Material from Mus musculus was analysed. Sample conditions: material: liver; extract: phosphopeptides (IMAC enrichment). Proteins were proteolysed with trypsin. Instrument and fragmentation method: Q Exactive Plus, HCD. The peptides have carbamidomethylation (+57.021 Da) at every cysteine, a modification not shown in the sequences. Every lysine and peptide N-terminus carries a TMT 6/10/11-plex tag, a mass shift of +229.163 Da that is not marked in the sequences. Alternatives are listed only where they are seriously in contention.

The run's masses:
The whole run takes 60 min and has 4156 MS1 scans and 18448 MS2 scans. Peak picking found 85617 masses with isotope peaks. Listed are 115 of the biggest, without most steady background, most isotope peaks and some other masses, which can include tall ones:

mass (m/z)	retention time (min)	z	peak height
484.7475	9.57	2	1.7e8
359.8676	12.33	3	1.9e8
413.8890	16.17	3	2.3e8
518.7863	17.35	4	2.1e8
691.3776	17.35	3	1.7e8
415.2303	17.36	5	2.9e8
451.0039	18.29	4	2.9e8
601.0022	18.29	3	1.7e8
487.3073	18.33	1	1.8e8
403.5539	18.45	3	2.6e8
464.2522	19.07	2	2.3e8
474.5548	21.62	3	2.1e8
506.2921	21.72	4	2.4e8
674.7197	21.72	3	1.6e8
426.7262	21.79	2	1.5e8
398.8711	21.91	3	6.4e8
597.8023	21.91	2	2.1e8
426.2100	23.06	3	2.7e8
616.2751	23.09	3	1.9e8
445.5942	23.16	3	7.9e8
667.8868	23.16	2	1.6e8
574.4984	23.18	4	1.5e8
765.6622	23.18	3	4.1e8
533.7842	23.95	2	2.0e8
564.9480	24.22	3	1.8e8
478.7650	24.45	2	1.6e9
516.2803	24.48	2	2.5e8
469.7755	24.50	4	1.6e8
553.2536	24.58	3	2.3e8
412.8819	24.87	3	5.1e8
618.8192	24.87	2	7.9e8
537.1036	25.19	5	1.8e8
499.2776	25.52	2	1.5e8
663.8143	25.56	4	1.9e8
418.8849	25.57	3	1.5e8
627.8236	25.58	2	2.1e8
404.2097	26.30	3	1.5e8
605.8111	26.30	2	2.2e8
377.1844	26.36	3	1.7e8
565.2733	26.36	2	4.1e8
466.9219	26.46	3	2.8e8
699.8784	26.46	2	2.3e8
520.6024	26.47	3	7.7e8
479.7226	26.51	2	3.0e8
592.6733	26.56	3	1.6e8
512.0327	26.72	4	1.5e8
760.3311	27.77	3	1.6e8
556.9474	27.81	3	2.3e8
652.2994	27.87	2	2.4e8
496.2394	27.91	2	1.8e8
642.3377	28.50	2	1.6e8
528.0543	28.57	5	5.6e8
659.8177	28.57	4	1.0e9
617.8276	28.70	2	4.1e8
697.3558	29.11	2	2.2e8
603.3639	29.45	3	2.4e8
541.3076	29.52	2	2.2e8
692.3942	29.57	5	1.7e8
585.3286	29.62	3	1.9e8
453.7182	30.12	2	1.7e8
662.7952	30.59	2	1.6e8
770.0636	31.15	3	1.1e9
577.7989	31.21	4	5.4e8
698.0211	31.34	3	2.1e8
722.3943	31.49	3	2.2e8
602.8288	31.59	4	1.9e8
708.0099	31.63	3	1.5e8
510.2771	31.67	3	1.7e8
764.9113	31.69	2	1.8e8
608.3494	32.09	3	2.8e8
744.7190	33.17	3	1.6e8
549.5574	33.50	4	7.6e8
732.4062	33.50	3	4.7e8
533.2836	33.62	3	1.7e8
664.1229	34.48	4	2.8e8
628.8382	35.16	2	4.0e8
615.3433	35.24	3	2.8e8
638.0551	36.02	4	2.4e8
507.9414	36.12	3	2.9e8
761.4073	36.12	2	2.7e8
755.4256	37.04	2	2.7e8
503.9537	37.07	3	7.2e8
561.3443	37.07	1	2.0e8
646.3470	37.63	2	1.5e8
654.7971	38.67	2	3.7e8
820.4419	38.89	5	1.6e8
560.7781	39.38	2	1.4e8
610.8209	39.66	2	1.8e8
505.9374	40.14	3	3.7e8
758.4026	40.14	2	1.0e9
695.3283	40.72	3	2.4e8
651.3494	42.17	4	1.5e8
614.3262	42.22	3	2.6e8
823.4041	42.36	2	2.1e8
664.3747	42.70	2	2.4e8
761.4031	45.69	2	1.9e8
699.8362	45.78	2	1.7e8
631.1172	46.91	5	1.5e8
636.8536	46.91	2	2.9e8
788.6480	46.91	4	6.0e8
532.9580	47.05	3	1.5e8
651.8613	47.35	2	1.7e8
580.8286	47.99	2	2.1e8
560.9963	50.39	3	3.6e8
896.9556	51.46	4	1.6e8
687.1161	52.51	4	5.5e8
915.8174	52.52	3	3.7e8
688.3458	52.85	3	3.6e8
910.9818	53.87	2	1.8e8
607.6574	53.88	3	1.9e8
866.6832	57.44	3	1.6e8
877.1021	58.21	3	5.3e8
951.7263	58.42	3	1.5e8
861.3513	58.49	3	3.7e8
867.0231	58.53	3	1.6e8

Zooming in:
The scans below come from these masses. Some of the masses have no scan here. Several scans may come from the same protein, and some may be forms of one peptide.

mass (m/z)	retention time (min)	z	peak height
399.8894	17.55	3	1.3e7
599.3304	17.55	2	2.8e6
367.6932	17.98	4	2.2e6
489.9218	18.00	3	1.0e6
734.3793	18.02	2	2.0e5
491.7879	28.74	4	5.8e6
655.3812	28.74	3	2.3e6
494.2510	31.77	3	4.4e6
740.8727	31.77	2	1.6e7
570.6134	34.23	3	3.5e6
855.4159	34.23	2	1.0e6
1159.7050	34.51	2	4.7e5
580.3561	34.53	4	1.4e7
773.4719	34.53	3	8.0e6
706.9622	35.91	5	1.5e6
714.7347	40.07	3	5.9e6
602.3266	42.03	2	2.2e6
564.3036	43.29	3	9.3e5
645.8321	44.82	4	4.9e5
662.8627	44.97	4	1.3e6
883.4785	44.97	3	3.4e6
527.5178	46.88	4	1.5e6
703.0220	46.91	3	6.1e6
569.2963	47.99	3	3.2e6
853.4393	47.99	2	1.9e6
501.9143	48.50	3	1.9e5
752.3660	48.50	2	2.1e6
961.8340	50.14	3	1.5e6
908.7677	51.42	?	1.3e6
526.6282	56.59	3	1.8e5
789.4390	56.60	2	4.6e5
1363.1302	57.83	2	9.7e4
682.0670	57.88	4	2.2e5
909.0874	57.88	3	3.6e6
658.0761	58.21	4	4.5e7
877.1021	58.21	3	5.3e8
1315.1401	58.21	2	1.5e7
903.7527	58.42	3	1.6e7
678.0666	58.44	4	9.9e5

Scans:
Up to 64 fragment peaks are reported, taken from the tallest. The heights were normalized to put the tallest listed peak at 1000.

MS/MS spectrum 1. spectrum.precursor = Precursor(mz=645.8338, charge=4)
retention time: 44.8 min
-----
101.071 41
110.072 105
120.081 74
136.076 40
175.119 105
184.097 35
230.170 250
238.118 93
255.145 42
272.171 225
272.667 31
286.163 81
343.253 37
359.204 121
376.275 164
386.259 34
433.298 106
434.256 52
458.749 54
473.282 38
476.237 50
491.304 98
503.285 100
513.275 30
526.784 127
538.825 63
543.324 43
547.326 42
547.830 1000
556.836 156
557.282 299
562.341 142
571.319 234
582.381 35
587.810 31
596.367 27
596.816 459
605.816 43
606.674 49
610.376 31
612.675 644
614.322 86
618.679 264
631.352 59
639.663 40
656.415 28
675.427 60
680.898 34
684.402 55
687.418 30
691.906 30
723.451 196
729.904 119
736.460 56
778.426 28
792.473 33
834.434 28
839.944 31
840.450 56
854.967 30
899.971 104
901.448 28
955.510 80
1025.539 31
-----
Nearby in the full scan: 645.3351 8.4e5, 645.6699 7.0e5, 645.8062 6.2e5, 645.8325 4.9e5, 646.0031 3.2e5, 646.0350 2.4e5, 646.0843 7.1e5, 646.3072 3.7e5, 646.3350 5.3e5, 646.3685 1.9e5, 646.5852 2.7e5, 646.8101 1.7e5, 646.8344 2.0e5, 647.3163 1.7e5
Matched peaks: 175.119 = y1; 272.171 = y2; 434.256 = b2; 571.319 = b3; 286.163 = b3++; 684.402 = b4; 255.145 = y2-NH3; 899.971 = y14-H3PO4++; 543.324 = a3; 101.071 = imm(Q); 110.072 = imm(H); 120.081 = imm(F); 230.170 = cleaved tag
Leading candidate: FGHIPSKGETVQEICS[Phospho]PR [45%] / FGHIPS[Phospho]KGETVQEICSPR [20%] / FGHIPSKGET[Phospho]VQEICSPR [20%]

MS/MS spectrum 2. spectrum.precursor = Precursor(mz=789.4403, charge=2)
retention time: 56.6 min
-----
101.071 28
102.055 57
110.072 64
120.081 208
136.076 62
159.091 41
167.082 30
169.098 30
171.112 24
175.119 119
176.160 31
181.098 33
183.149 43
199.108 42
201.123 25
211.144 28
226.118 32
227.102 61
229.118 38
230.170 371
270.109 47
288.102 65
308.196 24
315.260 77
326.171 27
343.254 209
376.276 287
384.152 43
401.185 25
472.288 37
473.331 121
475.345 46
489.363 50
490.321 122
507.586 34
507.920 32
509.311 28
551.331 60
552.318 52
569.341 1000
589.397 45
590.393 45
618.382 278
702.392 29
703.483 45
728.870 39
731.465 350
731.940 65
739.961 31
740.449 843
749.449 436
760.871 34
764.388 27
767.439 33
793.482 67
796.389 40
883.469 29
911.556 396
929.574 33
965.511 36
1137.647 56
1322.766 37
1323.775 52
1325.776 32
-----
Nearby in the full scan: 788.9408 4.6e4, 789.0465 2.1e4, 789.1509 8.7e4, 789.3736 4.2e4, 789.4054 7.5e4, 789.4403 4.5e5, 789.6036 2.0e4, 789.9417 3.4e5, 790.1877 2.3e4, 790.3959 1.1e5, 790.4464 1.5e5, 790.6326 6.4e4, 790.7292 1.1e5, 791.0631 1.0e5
Matched peaks: 175.119 = y1; 472.288 = y4; 569.341 = y5; 343.254 = b1; 490.321 = b2; 618.382 = b3; 731.465 = b4; 551.331 = y5-H2O; 552.318 = y5-NH3; 1137.647 = y10-H3PO4; 911.556 = b6-H3PO4; 315.260 = a1; 740.449 = parent-H3PO4++; 183.149 = internal-LP-CO; 201.123 = internal-LS; 211.144 = internal-LP; 308.196 = internal-PPL; 101.071 = imm(Q); 120.081 = imm(F); 230.170 = cleaved tag
Leading candidate: LFQLPT[Phospho]PPLSR [99%]

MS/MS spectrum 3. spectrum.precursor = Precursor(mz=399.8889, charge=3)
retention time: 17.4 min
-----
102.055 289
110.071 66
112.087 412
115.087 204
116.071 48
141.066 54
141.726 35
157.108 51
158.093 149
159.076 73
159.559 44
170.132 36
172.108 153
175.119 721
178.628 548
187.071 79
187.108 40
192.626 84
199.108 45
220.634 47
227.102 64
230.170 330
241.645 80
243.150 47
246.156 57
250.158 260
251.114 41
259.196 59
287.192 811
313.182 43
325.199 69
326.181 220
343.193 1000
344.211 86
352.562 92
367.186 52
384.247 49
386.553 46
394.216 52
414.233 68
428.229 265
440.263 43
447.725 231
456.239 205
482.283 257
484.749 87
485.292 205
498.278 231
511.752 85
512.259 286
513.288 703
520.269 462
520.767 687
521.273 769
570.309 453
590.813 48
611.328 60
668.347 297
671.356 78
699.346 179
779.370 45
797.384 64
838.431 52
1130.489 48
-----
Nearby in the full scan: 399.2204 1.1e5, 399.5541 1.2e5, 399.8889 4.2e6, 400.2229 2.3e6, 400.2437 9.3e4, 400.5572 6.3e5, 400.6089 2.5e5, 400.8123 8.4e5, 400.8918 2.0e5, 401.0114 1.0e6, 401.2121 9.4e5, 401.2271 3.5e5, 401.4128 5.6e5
Matched peaks: 175.119 = y1; 246.156 = y2; 172.108 = y3++; 250.158 = y4++; 343.193 = y6++; 456.239 = y8++; 287.192 = b1; 384.247 = b2; 513.288 = b3; 570.309 = b4; 699.346 = b5; 428.229 = b6++; 157.108 = y1-H2O; 158.093 = y1-NH3; 325.199 = y3-H2O; 326.181 = y3-NH3; 482.283 = y4-NH3; 241.645 = y4-NH3++; 611.328 = y5-NH3; 668.347 = y6-NH3; 797.384 = y7-NH3; 447.725 = y8-NH3++; 838.431 = b6-NH3; 259.196 = a1; 485.292 = a3; 671.356 = a5; 394.216 = parent-NH3+++; 159.076 = internal-EG-CO; 187.071 = internal-EG; 199.108 = internal-PE-CO; 227.102 = internal-PE; 102.055 = imm(E); 112.087 = imm(R-NH3); 230.170 = cleaved tag
Leading candidate: GPEGERPAR [99%]

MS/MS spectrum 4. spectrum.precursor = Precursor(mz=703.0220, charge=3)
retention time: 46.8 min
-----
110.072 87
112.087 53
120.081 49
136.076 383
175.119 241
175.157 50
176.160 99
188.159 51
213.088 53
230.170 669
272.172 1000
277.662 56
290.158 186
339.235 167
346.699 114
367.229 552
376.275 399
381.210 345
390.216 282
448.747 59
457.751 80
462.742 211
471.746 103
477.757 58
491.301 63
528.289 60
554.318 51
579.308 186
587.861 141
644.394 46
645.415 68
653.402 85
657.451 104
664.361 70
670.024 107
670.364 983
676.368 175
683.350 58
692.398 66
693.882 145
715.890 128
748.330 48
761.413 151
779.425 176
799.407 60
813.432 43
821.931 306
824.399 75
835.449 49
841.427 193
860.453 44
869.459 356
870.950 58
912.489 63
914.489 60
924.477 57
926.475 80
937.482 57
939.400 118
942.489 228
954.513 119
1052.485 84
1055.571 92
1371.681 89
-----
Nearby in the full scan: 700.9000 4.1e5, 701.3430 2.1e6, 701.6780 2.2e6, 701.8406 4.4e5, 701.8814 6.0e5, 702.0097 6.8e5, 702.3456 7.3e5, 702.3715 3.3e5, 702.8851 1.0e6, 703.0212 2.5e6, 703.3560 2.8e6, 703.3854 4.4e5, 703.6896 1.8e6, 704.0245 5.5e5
Matched peaks: 175.119 = y1; 272.172 = y2; 939.400 = y8; 1052.485 = y9; 367.229 = b1; 579.308 = b3; 290.158 = b3++; 692.398 = b4; 346.699 = b4++; 779.425 = b5; 390.216 = b5++; 942.489 = b6; 471.746 = b6++; 1055.571 = b7; 528.289 = b7++; 554.318 = y5-H3PO4; 277.662 = y5-H3PO4++; 841.427 = y8-H3PO4; 954.513 = y9-H3PO4; 477.757 = y9-H3PO4++; 715.890 = y13-H3PO4++; 821.931 = y15-H3PO4++; 761.413 = b5-H2O; 381.210 = b5-H2O++; 924.477 = b6-H2O; 462.742 = b6-H2O++; 869.459 = b14-H3PO4++; 339.235 = a1; 914.489 = a6; 670.364 = parent-H3PO4+++; 213.088 = internal-PD; 110.072 = imm(H); 112.087 = imm(R-NH3); 136.076 = imm(Y); 230.170 = cleaved tag
Leading candidate: HPDISYILGTEGRS[Phospho]PR [99%]

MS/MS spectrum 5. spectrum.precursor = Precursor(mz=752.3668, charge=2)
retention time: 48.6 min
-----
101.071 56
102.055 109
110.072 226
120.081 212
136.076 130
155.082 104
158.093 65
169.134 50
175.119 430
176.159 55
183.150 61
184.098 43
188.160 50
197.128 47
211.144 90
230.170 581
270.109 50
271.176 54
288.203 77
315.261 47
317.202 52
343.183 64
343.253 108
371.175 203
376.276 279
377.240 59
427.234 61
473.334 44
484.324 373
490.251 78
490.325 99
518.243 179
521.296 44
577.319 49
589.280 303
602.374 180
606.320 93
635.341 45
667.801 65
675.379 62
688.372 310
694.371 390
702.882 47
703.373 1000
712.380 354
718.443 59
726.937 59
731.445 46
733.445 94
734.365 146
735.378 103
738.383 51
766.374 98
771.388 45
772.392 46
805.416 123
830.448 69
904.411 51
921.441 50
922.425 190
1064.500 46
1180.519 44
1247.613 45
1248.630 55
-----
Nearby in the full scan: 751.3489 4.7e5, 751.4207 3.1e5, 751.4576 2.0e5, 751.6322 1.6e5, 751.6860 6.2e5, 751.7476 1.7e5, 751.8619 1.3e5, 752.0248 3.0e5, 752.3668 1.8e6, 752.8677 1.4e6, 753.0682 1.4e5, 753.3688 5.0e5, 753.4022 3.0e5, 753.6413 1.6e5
Matched peaks: 175.119 = y1; 288.203 = y2; 484.324 = y4; 317.202 = b1; 521.296 = b3; 635.341 = b5; 766.374 = b6; 158.093 = y1-NH3; 271.176 = y2-NH3; 922.425 = b8-H3PO4; 738.383 = a6; 703.373 = parent-H3PO4++; 120.081 = imm(F); 230.170 = cleaved tag
Leading candidate: SGFGGMSS[Phospho]PVIR [90%] / SGFGGMS[Phospho]SPVIR [10%]

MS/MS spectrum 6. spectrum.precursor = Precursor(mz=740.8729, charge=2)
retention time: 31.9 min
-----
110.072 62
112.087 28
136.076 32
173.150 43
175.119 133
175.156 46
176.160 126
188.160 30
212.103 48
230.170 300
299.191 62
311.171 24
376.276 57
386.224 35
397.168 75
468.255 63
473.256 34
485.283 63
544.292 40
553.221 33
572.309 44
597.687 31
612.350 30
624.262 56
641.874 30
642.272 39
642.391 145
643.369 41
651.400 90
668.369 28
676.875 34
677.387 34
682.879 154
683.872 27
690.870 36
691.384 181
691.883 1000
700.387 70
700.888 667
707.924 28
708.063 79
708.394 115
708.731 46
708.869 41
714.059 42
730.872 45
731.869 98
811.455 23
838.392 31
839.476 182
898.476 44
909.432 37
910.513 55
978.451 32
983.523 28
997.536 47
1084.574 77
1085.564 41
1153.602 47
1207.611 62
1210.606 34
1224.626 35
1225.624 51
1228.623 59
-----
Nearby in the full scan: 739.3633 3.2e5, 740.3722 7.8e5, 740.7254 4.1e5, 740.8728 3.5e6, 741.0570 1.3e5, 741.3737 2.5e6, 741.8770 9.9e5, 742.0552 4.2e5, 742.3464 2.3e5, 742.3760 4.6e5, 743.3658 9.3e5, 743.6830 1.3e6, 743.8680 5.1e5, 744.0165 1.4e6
Matched peaks: 175.119 = y1; 485.283 = y4; 572.309 = y5; 839.476 = y8; 910.513 = y9; 997.536 = y10; 1084.574 = y11; 397.168 = b1; 642.272 = b4; 838.392 = b6; 909.432 = b7; 468.255 = y4-NH3; 386.224 = b2-H3PO4; 473.256 = b3-H3PO4; 553.221 = b3-H2O; 544.292 = b4-H3PO4; 624.262 = b4-H2O; 811.455 = b7-H3PO4; 898.476 = b8-H3PO4; 978.451 = b8-H2O; 691.883 = parent-H3PO4++; 731.869 = parent-H2O++; 212.103 = internal-PN; 311.171 = internal-PNV; 112.087 = imm(R-NH3); 230.170 = cleaved tag
Leading candidate: S[Phospho]SSAPVASPNVR [99%]

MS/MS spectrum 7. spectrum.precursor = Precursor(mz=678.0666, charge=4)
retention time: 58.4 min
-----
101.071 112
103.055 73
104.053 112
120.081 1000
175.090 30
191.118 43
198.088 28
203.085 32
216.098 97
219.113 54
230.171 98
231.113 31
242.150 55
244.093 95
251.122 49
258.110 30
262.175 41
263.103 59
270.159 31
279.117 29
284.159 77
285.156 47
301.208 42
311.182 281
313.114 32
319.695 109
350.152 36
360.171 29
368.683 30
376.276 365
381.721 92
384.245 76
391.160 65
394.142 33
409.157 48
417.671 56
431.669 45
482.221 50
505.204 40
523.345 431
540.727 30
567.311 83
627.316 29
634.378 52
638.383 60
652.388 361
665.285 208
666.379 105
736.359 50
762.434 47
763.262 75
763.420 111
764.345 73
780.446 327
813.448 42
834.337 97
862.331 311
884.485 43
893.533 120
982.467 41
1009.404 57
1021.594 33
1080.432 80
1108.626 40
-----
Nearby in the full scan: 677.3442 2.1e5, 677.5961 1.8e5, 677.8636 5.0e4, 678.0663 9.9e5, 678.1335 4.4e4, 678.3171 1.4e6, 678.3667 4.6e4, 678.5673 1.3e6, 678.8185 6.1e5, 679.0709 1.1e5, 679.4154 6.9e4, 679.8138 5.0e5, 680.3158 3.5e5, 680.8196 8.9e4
Matched peaks: 376.276 = y1; 523.345 = y2; 262.175 = y2++; 652.388 = y3; 780.446 = y4; 893.533 = y5; 1021.594 = y6; 1108.626 = y7; 301.208 = b1; 482.221 = b2; 763.262 = b4; 862.331 = b5; 1009.404 = b6; 1080.432 = b7; 634.378 = y3-H2O; 762.434 = y4-H2O; 763.420 = y4-NH3; 381.721 = y4-H2O++; 384.245 = b2-H3PO4; 665.285 = b4-H3PO4; 764.345 = b5-H3PO4; 982.467 = b7-H3PO4; 834.337 = a5; 175.090 = internal-AM-CO; 191.118 = internal-FA-CO; 198.088 = internal-QS-H2O; 203.085 = internal-AM; 216.098 = internal-QS; 219.113 = internal-FA; 242.150 = internal-QI; 244.093 = internal-DQ; 251.122 = internal-MF-CO; 258.110 = internal-QE; 263.103 = internal-FD; 279.117 = internal-MF; 350.152 = internal-FAM; 391.160 = internal-FDQ; 394.142 = internal-MFD; 101.071 = imm(Q); 104.053 = imm(M); 120.081 = imm(F); 230.171 = cleaved tag
Leading candidate: AT[Phospho]S[Phospho]NVFAMFDQSQIQEFK [99%]

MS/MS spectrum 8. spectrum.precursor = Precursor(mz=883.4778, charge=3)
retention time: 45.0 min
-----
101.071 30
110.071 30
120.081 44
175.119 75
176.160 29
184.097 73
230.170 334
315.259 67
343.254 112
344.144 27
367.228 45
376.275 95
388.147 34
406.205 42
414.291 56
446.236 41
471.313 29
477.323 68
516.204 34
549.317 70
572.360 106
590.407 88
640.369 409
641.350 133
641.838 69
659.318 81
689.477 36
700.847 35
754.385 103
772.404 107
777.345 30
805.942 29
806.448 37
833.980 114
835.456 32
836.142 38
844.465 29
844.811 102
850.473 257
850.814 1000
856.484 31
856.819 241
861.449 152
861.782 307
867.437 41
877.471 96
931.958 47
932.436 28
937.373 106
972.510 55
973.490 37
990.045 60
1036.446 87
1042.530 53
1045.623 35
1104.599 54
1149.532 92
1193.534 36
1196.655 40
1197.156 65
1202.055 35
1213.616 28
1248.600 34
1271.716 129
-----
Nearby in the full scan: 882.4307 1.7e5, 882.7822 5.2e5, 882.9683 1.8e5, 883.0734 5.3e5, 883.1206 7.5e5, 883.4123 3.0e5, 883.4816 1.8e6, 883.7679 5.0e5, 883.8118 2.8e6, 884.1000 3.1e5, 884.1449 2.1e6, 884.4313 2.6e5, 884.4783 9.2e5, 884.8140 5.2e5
Matched peaks: 376.275 = y1; 477.323 = y2; 590.407 = y3; 689.477 = y4; 1045.623 = y7; 1271.716 = y9; 343.254 = b1; 414.291 = b2; 471.313 = b3; 572.360 = b4; 549.317 = b10++; 833.980 = y13-H3PO4++; 990.045 = y17-H3PO4++; 1104.599 = y20-H3PO4++; 640.369 = b12-H3PO4++; 315.259 = a1; 850.814 = parent-H3PO4+++; 877.471 = parent-H2O+++; 101.071 = imm(Q); 230.170 = cleaved tag
Leading candidate: IAGTPGTGGRLS[Phospho]PENNQVLTK [99%]

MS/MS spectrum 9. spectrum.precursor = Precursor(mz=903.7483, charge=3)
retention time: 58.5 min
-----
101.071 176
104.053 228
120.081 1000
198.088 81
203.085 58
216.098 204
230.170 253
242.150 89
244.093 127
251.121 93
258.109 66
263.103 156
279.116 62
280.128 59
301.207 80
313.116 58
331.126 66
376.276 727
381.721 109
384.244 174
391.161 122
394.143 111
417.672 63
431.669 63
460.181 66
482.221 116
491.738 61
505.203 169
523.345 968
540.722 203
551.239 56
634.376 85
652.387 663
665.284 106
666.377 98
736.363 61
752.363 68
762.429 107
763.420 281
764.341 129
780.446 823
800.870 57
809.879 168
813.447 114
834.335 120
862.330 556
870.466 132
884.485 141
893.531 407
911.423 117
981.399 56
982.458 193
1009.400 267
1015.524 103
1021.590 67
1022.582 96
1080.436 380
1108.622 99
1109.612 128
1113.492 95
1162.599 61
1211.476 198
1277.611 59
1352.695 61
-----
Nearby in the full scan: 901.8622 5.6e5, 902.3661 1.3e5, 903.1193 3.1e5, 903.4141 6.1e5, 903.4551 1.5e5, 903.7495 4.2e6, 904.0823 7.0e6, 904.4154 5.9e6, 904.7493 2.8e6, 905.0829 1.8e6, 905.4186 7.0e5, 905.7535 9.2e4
Same neutral mass as scan 7, in a different charge state and at about the same time. Recurring here: that scan's b7, y1, y2, y3, y4, y5, y6 and y7.
Matched peaks: 376.276 = y1; 523.345 = y2; 652.387 = y3; 780.446 = y4; 893.531 = y5; 1021.590 = y6; 1108.622 = y7; 301.207 = b1; 482.221 = b2; 862.330 = b5; 1009.400 = b6; 1080.436 = b7; 1211.476 = b8; 634.376 = y3-H2O; 762.429 = y4-H2O; 763.420 = y4-NH3; 381.721 = y4-H2O++; 384.244 = b2-H3PO4; 551.239 = b3-H3PO4; 665.284 = b4-H3PO4; 911.423 = b6-H3PO4; 982.458 = b7-H3PO4; 1113.492 = b8-H3PO4; 834.335 = a5; 981.399 = a6; 198.088 = internal-QS-H2O; 203.085 = internal-AM; 216.098 = internal-QS; 242.150 = internal-QI; 244.093 = internal-DQ; 251.121 = internal-MF-CO; 258.109 = internal-QE; 263.103 = internal-FD; 279.116 = internal-MF; 313.116 = internal-DQS-H2O; 331.126 = internal-DQS; 391.161 = internal-FDQ; 394.143 = internal-MFD; 101.071 = imm(Q); 104.053 = imm(M); 120.081 = imm(F); 230.170 = cleaved tag
Leading candidate: AT[Phospho]S[Phospho]NVFAMFDQSQIQEFK [90%]

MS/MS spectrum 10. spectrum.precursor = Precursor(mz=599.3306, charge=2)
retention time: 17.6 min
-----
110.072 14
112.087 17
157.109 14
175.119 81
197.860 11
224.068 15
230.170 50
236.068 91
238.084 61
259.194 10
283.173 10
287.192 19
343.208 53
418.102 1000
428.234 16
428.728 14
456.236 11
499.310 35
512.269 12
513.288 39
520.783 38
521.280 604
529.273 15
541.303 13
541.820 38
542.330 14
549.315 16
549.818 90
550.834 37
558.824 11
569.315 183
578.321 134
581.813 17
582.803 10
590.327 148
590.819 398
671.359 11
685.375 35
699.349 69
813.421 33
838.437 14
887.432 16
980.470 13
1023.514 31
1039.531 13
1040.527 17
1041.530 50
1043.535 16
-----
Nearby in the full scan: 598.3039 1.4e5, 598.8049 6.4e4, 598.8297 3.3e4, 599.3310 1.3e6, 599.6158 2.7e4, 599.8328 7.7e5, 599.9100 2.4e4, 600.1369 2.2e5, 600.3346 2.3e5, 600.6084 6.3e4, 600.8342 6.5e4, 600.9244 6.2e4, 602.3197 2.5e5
Same neutral mass as scan 3, in a different charge state and at about the same time. Shared peaks include that scan's b1, b3, b5, b6++, y1 and y8++.
Matched peaks: 175.119 = y1; 343.208 = y3; 499.310 = y4; 685.375 = y6; 456.236 = y8++; 287.192 = b1; 513.288 = b3; 699.349 = b5; 428.234 = b6++; 512.269 = b8++; 157.109 = y1-H2O; 838.437 = b6-NH3; 259.194 = a1; 671.359 = a5; 590.327 = parent-H2O++; 590.819 = parent-NH3++; 112.087 = imm(R-NH3); 230.170 = cleaved tag
Leading candidate: GPEGERPAR [98%]

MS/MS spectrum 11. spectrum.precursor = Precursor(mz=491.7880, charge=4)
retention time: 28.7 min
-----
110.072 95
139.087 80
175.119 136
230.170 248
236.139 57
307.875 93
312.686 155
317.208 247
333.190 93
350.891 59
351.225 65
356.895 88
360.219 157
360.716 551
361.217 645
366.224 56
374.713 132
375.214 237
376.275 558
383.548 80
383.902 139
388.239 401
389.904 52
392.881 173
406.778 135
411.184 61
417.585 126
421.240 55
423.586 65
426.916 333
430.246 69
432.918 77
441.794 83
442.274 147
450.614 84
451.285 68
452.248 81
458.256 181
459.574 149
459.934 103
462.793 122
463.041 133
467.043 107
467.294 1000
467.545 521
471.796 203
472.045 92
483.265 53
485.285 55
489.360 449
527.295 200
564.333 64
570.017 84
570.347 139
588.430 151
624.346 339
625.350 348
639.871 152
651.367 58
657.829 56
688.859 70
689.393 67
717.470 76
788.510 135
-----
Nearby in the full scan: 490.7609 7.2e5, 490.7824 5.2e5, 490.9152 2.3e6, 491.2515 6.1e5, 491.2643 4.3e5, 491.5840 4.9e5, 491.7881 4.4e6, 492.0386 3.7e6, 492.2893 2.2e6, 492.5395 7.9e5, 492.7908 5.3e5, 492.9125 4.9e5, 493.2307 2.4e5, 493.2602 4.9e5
Matched peaks: 376.275 = y1; 489.360 = y2; 588.430 = y3; 717.470 = y4; 788.510 = y5; 392.881 = b5+++; 688.859 = b7++; 459.574 = b7+++; 406.778 = b3-H3PO4++; 639.871 = b7-H3PO4++; 467.294 = parent-H3PO4++++; 110.072 = imm(H); 230.170 = cleaved tag; 467.545 = parent-H3PO4++++ 13C
Leading candidate: RKS[Phospho]HEAEVLK [99%]

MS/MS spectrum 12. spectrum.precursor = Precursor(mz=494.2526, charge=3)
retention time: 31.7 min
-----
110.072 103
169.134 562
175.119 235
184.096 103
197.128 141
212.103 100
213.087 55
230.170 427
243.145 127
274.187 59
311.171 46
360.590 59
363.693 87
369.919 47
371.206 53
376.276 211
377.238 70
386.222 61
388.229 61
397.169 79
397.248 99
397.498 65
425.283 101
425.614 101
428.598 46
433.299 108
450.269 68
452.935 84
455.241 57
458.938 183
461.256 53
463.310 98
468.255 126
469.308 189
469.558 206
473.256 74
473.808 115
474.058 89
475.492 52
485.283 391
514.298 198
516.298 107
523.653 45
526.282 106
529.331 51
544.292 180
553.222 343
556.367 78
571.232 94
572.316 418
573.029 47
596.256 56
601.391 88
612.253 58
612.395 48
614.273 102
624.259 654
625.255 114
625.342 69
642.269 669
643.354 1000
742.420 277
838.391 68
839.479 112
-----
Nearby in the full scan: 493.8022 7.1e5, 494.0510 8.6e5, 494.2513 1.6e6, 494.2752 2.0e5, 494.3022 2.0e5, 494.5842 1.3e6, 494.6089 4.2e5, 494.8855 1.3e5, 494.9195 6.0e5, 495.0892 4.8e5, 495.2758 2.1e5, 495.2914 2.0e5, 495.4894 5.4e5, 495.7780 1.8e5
The same neutral mass as scan 6, in a different charge state and at about the same time. Recurring here: scan 6's b1, b4, b6, y1, y4, y5 and y8.
Matched peaks: 175.119 = y1; 274.187 = y2; 388.229 = y3; 485.283 = y4; 243.145 = y4++; 572.316 = y5; 643.354 = y6; 742.420 = y7; 839.479 = y8; 397.169 = b1; 571.232 = b3; 642.269 = b4; 838.391 = b6; 371.206 = y3-NH3; 468.255 = y4-NH3; 625.342 = y6-H2O; 386.222 = b2-H3PO4; 473.256 = b3-H3PO4; 553.222 = b3-H2O; 544.292 = b4-H3PO4; 624.259 = b4-H2O; 614.273 = a4; 169.134 = internal-PV-CO; 197.128 = internal-PV; 212.103 = internal-PN; 311.171 = internal-PNV; 230.170 = cleaved tag
Leading candidate: S[Phospho]SSAPVASPNVR [85%] / SS[Phospho]SAPVASPNVR [15%]

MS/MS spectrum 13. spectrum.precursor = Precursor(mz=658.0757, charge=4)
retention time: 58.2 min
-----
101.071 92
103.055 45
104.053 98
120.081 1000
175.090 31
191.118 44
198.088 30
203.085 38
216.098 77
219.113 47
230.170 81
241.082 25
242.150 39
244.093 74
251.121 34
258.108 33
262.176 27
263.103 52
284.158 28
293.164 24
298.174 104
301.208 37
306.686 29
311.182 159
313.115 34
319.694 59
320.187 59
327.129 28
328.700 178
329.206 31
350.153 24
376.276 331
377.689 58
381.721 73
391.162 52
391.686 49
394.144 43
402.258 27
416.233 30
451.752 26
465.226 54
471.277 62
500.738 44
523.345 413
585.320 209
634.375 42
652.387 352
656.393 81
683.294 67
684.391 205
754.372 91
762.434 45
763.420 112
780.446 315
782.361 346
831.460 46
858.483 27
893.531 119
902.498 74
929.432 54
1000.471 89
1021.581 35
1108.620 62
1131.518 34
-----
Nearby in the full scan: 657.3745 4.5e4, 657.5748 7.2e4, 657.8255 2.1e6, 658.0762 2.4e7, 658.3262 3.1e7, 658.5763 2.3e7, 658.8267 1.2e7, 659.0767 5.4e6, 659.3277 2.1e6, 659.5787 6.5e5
Relative to scan 9, this peptide measures about 79.95 Da lighter. Shared peaks include scan 9's b1, y1, y2, y3, y4, y5, y6 and y7. Moved by the same mass: that scan's b6 to 929.432, b7 to 1000.471, b8 to 1131.518.
Matched peaks: 376.276 = y1; 523.345 = y2; 262.176 = y2++; 652.387 = y3; 780.446 = y4; 893.531 = y5; 1021.581 = y6; 1108.620 = y7; 301.208 = b1; 402.258 = b2; 683.294 = b4; 782.361 = b5; 929.432 = b6; 1000.471 = b7; 1131.518 = b8; 634.375 = y3-H2O; 762.434 = y4-H2O; 763.420 = y4-NH3; 381.721 = y4-H2O++; 471.277 = b3-H3PO4; 585.320 = b4-H3PO4; 684.391 = b5-H3PO4; 831.460 = b6-H3PO4; 902.498 = b7-H3PO4; 754.372 = a5; 175.090 = internal-AM-CO; 191.118 = internal-FA-CO; 198.088 = internal-QS-H2O; 203.085 = internal-AM; 216.098 = internal-QS; 219.113 = internal-FA; 242.150 = internal-QI; 244.093 = internal-DQ; 258.108 = internal-QE; 263.103 = internal-FD; 350.153 = internal-FAM; 391.162 = internal-FDQ; 394.144 = internal-MFD; 101.071 = imm(Q); 104.053 = imm(M); 120.081 = imm(F); 230.170 = cleaved tag
Leading candidate: ATS[Phospho]NVFAMFDQSQIQEFK [95%] / AT[Phospho]SNVFAMFDQSQIQEFK [5%]

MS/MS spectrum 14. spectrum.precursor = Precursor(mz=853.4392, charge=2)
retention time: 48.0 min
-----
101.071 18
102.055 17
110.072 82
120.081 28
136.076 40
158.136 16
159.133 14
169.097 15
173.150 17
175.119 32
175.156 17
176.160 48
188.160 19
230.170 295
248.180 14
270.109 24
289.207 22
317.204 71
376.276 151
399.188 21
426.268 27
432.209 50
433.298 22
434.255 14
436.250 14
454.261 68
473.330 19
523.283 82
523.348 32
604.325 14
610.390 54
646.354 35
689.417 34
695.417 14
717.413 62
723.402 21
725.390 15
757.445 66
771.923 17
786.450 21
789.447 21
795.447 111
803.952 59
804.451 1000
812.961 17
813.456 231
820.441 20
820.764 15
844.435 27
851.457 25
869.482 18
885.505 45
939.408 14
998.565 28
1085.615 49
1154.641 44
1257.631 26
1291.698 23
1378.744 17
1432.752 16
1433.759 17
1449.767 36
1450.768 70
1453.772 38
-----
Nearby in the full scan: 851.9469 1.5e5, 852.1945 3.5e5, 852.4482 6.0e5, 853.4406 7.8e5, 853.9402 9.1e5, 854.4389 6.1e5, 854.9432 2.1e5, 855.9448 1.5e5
Matched peaks: 376.276 = y1; 523.348 = y2; 757.445 = y4; 885.505 = y5; 1085.615 = y7; 317.204 = b1; 454.261 = b2; 434.255 = y5-H2O++; 1154.641 = y8-H3PO4; 1291.698 = y9-H3PO4; 646.354 = y9-H3PO4++; 436.250 = b2-H2O; 523.283 = b3-H3PO4; 723.402 = b5-H3PO4; 851.457 = b6-H3PO4; 289.207 = a1; 426.268 = a2; 804.451 = parent-H3PO4++; 844.435 = parent-H2O++; 101.071 = imm(Q); 110.072 = imm(H); 120.081 = imm(F); 230.170 = cleaved tag
Leading candidate: SHS[Phospho]SIQFSFK [98%]

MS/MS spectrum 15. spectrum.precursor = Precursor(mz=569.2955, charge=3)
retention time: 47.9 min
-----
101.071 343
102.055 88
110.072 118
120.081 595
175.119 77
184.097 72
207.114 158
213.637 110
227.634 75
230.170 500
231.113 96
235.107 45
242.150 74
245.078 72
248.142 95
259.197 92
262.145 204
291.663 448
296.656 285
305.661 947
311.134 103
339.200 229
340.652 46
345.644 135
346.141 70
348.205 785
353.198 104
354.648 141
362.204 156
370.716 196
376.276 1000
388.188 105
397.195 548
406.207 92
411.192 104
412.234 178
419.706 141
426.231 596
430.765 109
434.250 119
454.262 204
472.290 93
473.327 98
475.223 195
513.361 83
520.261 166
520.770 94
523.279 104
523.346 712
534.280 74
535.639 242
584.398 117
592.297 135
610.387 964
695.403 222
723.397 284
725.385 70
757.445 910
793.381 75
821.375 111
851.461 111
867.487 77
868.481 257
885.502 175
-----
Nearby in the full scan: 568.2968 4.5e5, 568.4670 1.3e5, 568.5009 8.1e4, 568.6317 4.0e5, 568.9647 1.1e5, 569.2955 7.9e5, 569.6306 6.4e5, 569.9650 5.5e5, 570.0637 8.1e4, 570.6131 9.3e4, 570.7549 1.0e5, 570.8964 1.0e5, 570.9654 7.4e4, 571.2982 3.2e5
The same neutral mass as scan 14, at another charge and at about the same time. Recurring here: that scan's b2, y1, y2, y4 and y5.
Matched peaks: 376.276 = y1; 523.346 = y2; 757.445 = y4; 885.502 = y5; 454.262 = b2; 227.634 = b2++; 311.134 = b3++; 354.648 = b4++; 821.375 = b5; 411.192 = b5++; 475.223 = b6++; 370.716 = y4-NH3++; 867.487 = y5-H2O; 868.481 = y5-NH3; 434.250 = y5-H2O++; 523.279 = b3-H3PO4; 262.145 = b3-H3PO4++; 305.661 = b4-H3PO4++; 345.644 = b4-H2O++; 723.397 = b5-H3PO4; 362.204 = b5-H3PO4++; 851.461 = b6-H3PO4; 426.231 = b6-H3PO4++; 793.381 = a5; 207.114 = internal-FS-CO; 235.107 = internal-FS; 242.150 = internal-IQ; 101.071 = imm(Q); 110.072 = imm(H); 120.081 = imm(F); 230.170 = cleaved tag
Leading candidate: SHS[Phospho]SIQFSFK [95%]

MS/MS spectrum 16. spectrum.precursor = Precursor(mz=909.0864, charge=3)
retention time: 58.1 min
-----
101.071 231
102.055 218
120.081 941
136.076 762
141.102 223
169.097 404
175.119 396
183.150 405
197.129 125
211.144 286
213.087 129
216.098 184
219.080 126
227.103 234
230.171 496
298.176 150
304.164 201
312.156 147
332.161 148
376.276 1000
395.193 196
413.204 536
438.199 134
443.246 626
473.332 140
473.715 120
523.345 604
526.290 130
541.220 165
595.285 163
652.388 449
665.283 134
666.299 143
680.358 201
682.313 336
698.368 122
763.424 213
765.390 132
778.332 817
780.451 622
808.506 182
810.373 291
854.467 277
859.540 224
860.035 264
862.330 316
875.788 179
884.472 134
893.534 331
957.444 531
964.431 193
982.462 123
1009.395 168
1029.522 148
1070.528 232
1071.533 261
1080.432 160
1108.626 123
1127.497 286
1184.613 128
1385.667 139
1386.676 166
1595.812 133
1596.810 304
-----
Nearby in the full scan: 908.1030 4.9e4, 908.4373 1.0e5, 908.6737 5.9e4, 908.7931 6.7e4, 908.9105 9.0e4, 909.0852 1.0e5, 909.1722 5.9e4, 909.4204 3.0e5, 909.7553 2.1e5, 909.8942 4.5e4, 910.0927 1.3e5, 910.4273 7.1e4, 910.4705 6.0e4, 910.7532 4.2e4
Relative to scan 7, the neutral mass is about 16.00 Da heavier. The peaks in common include that scan's b6, b7, y1, y2, y3, y4, y5 and y7.
Matched peaks: 376.276 = y1; 523.345 = y2; 652.388 = y3; 780.451 = y4; 893.534 = y5; 1108.626 = y7; 862.330 = b5; 1009.395 = b6; 1080.432 = b7; 763.424 = y4-NH3; 665.283 = b4-H3PO4; 982.462 = b7-H3PO4; 101.071 = imm(Q); 102.055 = imm(E); 120.081 = imm(F); 230.171 = cleaved tag
Leading candidate: AT[Phospho]S[Phospho]NVFAM[Oxidation]FDQSQIQEFK [99%]

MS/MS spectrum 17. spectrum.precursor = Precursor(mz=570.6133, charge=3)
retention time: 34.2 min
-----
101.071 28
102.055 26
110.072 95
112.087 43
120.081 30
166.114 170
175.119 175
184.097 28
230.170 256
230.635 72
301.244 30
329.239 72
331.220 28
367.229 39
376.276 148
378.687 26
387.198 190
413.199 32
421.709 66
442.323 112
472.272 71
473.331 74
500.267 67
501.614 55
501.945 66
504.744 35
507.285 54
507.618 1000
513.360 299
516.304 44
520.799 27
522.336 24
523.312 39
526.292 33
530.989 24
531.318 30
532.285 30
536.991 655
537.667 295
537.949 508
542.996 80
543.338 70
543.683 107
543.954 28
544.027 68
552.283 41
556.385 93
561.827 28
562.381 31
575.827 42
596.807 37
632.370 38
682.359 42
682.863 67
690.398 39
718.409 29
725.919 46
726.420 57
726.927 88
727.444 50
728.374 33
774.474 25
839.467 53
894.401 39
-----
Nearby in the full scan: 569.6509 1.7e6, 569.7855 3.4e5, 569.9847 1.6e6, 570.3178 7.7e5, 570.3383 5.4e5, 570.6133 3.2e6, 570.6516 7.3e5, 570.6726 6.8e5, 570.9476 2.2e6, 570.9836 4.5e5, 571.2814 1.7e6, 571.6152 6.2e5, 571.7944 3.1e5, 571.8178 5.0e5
Matched peaks: 175.119 = y1; 331.220 = y2; 166.114 = y2++; 230.635 = y3++; 387.198 = y6++; 329.239 = b1; 442.323 = b2; 513.360 = b3; 378.687 = y6-NH3++; 421.709 = y7-H3PO4++; 839.467 = b6-H3PO4; 301.244 = a1; 537.949 = parent-H3PO4+++; 102.055 = imm(E); 112.087 = imm(R-NH3); 230.170 = cleaved tag
Leading candidate: VLAPCS[Phospho]PSEERR [98%]

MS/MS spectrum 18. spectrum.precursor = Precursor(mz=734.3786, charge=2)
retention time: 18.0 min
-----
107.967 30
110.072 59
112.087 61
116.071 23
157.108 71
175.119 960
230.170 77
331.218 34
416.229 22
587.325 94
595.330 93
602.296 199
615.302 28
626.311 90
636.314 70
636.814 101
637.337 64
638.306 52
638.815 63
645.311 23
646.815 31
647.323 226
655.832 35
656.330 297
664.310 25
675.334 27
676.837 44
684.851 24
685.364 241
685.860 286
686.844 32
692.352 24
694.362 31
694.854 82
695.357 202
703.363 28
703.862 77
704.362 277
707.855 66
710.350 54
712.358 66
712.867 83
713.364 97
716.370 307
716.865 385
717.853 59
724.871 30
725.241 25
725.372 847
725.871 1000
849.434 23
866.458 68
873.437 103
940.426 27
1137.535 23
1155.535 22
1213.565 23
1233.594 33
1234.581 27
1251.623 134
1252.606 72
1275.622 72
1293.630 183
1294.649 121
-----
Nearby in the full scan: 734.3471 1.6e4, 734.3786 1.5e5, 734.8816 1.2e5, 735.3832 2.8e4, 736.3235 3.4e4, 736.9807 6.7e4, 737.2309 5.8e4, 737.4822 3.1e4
Matched peaks: 175.119 = y1; 331.218 = y2; 595.330 = y4; 710.350 = y5; 866.458 = y6; 416.229 = b2; 602.296 = b4; 1137.535 = b8; 1293.630 = b9; 647.323 = b9++; 157.108 = y1-H2O; 692.352 = y5-H2O; 849.434 = y6-NH3; 1275.622 = b9-H2O; 638.815 = b9-NH3++; 725.372 = parent-H2O++; 725.871 = parent-NH3++; 112.087 = imm(R-NH3); 230.170 = cleaved tag
Leading candidate: GEADRDTYRR [99%]

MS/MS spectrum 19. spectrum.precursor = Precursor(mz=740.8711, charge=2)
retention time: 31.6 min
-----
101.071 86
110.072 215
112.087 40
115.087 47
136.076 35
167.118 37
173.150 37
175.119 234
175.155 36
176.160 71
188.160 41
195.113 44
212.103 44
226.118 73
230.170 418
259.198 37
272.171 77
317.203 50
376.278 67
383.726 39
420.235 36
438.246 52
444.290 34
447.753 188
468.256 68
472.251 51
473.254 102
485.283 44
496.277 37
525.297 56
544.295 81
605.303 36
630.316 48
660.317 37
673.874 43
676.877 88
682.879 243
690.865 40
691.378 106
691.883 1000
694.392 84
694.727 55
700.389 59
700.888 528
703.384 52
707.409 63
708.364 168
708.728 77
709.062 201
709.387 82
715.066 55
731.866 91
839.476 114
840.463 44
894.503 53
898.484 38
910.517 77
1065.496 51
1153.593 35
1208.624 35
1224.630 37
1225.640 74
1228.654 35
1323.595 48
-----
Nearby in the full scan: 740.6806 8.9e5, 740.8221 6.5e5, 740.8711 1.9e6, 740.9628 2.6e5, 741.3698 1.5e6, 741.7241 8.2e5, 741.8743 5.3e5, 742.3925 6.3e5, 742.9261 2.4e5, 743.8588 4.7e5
Same precursor as scan 6 and at about the same time. A modification may sit on another residue here, which would move the fragments between the two sites. The peaks in common include scan 6's y1, y4, y8 and y9.
Matched peaks: 175.119 = y1; 485.283 = y4; 839.476 = y8; 910.517 = y9; 317.203 = b1; 468.256 = y4-NH3; 473.254 = b3-H3PO4; 544.295 = b4-H3PO4; 898.484 = b8-H3PO4; 691.883 = parent-H3PO4++; 731.866 = parent-H2O++; 112.087 = imm(R-NH3); 230.170 = cleaved tag
Leading candidate: SSS[Phospho]APVASPNVR [60%] / SS[Phospho]SAPVASPNVR [30%]

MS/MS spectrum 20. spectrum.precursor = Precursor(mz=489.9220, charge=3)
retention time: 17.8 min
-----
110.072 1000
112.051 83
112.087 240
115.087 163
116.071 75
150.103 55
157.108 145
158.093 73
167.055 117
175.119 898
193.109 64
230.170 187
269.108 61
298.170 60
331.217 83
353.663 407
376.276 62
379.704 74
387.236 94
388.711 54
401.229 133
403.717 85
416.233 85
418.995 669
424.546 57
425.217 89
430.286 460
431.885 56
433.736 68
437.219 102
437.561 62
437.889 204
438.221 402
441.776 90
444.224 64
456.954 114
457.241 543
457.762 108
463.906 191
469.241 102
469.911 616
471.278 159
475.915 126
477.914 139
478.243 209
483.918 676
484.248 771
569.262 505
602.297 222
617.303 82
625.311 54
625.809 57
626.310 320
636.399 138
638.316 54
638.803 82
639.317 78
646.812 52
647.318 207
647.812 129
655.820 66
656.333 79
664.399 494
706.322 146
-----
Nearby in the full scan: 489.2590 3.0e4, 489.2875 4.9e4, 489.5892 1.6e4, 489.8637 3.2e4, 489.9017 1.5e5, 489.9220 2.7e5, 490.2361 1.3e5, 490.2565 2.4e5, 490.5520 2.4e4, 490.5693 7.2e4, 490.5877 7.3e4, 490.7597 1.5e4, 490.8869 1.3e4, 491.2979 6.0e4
The same neutral mass as scan 18, at another charge and at about the same time. Recurring here: scan 18's b2, b4, b9++, y1 and y2.
Matched peaks: 175.119 = y1; 331.217 = y2; 298.170 = y4++; 433.736 = y6++; 416.233 = b2; 602.297 = b4; 379.704 = b5++; 437.219 = b6++; 569.262 = b8++; 647.318 = b9++; 157.108 = y1-H2O; 158.093 = y1-NH3; 425.217 = y6-NH3++; 638.316 = b9-H2O++; 638.803 = b9-NH3++; 483.918 = parent-H2O+++; 484.248 = parent-NH3+++; 112.087 = imm(R-NH3); 230.170 = cleaved tag
Leading candidate: GEADRDTYRR [99%]

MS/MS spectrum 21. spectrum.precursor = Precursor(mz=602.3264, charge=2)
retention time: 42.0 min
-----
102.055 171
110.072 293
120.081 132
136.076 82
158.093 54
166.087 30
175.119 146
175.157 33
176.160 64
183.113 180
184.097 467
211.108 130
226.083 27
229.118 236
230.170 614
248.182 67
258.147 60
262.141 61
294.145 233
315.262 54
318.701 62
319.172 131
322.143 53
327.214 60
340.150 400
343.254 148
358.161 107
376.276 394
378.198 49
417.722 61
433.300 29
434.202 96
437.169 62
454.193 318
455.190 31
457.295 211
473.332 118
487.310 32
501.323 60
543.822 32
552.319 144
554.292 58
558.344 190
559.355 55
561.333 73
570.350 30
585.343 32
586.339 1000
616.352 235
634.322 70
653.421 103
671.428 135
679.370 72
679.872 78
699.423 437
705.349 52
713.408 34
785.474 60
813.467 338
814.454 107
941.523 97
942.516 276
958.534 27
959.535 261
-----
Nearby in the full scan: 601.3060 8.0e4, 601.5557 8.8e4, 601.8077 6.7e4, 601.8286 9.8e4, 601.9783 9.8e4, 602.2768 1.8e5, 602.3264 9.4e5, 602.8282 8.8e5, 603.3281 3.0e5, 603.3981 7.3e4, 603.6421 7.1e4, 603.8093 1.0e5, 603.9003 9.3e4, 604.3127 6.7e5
Matched peaks: no assignments
Leading candidate: unknown

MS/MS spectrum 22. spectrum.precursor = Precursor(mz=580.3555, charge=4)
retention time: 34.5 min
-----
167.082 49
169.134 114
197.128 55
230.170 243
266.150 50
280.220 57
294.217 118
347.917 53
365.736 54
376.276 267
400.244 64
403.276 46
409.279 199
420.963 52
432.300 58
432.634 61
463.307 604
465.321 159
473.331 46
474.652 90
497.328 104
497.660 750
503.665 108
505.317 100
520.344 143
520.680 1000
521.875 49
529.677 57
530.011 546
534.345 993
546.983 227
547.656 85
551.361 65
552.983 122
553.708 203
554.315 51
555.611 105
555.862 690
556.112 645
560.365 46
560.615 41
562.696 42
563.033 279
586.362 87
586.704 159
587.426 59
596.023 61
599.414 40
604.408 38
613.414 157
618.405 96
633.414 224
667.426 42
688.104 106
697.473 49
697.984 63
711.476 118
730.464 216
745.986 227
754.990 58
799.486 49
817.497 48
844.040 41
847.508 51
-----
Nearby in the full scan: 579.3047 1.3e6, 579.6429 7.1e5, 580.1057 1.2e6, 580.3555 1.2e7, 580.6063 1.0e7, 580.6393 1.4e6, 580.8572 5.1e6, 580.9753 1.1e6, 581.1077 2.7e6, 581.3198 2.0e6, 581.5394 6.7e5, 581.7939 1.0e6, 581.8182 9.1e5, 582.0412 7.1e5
Matched peaks: 376.276 = y1; 463.307 = y2; 534.345 = y3; 633.414 = y4; 730.464 = y5; 365.736 = y5++; 587.426 = b1; 294.217 = b1++; 347.917 = b3+++; 613.414 = b5++; 409.279 = b5+++; 711.476 = b7++; 474.652 = b7+++; 799.486 = y6-H3PO4; 400.244 = y6-H3PO4++; 817.497 = y12-H3PO4++; 604.408 = b5-H2O++; 745.986 = b8-H3PO4++; 844.040 = b10-H3PO4++; 555.862 = parent-H3PO4++++; 230.170 = cleaved tag; 556.112 = parent-H3PO4++++ 13C
Leading candidate: KPKPSPVS[Phospho]PVASK [90%] / KPKPS[Phospho]PVSPVASK [5%]

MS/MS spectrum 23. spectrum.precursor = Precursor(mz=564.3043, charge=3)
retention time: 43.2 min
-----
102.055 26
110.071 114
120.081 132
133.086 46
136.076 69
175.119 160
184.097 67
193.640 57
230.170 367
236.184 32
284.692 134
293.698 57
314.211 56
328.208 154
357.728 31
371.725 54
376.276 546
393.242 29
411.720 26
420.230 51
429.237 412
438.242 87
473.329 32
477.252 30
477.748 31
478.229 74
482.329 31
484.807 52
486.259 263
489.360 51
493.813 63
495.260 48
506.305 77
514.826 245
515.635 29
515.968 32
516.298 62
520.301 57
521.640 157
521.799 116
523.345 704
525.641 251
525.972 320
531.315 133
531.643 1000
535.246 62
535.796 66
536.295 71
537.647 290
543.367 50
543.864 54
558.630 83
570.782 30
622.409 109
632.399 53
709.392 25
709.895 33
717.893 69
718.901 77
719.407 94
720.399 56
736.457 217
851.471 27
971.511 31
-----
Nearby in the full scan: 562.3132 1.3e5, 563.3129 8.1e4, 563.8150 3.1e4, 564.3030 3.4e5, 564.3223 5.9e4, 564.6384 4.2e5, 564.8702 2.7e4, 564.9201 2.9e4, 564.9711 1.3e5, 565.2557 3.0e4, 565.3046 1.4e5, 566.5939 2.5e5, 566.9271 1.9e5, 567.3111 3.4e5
Matched peaks: 376.276 = y1; 523.345 = y2; 622.409 = y3; 736.457 = y4; 851.471 = y5; 193.640 = b1++; 478.229 = b6++; 535.246 = b7++; 482.329 = b2-NH3; 284.692 = b3-H3PO4++; 328.208 = b4-H3PO4++; 371.725 = b5-H3PO4++; 429.237 = b6-H3PO4++; 971.511 = b7-H3PO4; 486.259 = b7-H3PO4++; 535.796 = b8-H3PO4++; 531.643 = parent-H3PO4+++; 558.630 = parent-NH3+++; 120.081 = imm(F); 230.170 = cleaved tag; 536.295 = b8-H3PO4++ 13C
Leading candidate: RLS[Phospho]SSDNVFK [60%] / RLSS[Phospho]SDNVFK [35%]

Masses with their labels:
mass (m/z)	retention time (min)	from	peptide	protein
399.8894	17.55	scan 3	GPEGERPAR	Rps10
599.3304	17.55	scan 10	GPEGERPAR	Rps10
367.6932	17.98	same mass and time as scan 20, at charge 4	GEADRDTYRR	Rps10
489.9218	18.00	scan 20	GEADRDTYRR	Rps10
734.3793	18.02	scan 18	GEADRDTYRR	Rps10
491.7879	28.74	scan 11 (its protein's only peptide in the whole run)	RKS[Phospho]HEAEVLK	Stmn1 (rests on one peptide)
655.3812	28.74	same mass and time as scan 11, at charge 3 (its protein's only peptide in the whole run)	RKS[Phospho]HEAEVLK	Stmn1 (rests on one peptide)
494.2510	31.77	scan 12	S[Phospho]SSAPVASPNVR (site uncertain)	Pc
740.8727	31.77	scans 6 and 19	S[Phospho]SSAPVASPNVR	Pc
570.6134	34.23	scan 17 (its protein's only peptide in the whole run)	VLAPCS[Phospho]PSEERR	Itpkb (rests on one peptide)
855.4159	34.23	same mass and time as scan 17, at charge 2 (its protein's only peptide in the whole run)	VLAPCS[Phospho]PSEERR	Itpkb (rests on one peptide)
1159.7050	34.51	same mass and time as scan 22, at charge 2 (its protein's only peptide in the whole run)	KPKPSPVS[Phospho]PVASK (site uncertain)	Rnf213 (rests on one peptide)
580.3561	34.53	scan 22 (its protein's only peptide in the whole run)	KPKPSPVS[Phospho]PVASK (site uncertain)	Rnf213 (rests on one peptide)
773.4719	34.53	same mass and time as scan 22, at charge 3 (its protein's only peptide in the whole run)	KPKPSPVS[Phospho]PVASK (site uncertain)	Rnf213 (rests on one peptide)
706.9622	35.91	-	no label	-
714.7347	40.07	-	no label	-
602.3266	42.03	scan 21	no label	-
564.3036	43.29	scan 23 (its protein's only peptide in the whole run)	RLS[Phospho]SSDNVFK (site uncertain)	Gramd2b (rests on one peptide)
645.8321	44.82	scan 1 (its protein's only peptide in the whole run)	FGHIPSKGETVQEICS[Phospho]PR (site uncertain)	Nup98 (rests on one peptide)
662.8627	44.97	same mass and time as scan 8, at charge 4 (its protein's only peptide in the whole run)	IAGTPGTGGRLS[Phospho]PENNQVLTK	Taf12 (rests on one peptide)
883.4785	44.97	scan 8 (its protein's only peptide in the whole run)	IAGTPGTGGRLS[Phospho]PENNQVLTK	Taf12 (rests on one peptide)
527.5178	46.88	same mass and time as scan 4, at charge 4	HPDISYILGTEGRS[Phospho]PR	Nup107
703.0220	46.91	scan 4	HPDISYILGTEGRS[Phospho]PR	Nup107
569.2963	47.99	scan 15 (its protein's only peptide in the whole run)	SHS[Phospho]SIQFSFK	Dop1a (rests on one peptide)
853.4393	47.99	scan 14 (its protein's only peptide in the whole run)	SHS[Phospho]SIQFSFK	Dop1a (rests on one peptide)
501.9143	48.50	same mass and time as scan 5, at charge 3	SGFGGMSS[Phospho]PVIR (site uncertain)	Nup107
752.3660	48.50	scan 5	SGFGGMSS[Phospho]PVIR (site uncertain)	Nup107
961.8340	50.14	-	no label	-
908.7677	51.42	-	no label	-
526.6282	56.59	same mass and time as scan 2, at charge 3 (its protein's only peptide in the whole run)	LFQLPT[Phospho]PPLSR	Cept1 (rests on one peptide)
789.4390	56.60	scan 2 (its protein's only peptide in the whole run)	LFQLPT[Phospho]PPLSR	Cept1 (rests on one peptide)
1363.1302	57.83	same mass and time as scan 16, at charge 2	AT[Phospho]S[Phospho]NVFAM[Oxidation]FDQSQIQEFK	Myl12b (or a close relative)
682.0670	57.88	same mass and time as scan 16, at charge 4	AT[Phospho]S[Phospho]NVFAM[Oxidation]FDQSQIQEFK	Myl12b (or a close relative)
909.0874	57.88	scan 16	AT[Phospho]S[Phospho]NVFAM[Oxidation]FDQSQIQEFK	Myl12b (or a close relative)
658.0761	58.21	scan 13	ATS[Phospho]NVFAMFDQSQIQEFK (site uncertain)	Myl12b (or a close relative)
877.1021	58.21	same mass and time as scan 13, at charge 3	ATS[Phospho]NVFAMFDQSQIQEFK (site uncertain)	Myl12b (or a close relative)
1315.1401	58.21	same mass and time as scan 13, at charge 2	ATS[Phospho]NVFAMFDQSQIQEFK (site uncertain)	Myl12b (or a close relative)
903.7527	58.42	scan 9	AT[Phospho]S[Phospho]NVFAMFDQSQIQEFK	Myl12b (or a close relative)
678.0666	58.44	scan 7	AT[Phospho]S[Phospho]NVFAMFDQSQIQEFK	Myl12b (or a close relative)

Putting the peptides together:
- Scans 3, 10, 18 and 20: 2 peptides of Small ribosomal subunit protein eS10 (Rps10, P63325). These scans cover residues 108-116 and 120-129 of its 165 residues.
- Scans 4 and 5: 2 peptides of Nuclear pore complex protein Nup107 (Nup107, Q8BH74). These scans cover residues 4-15 and 74-89 of its 926 residues.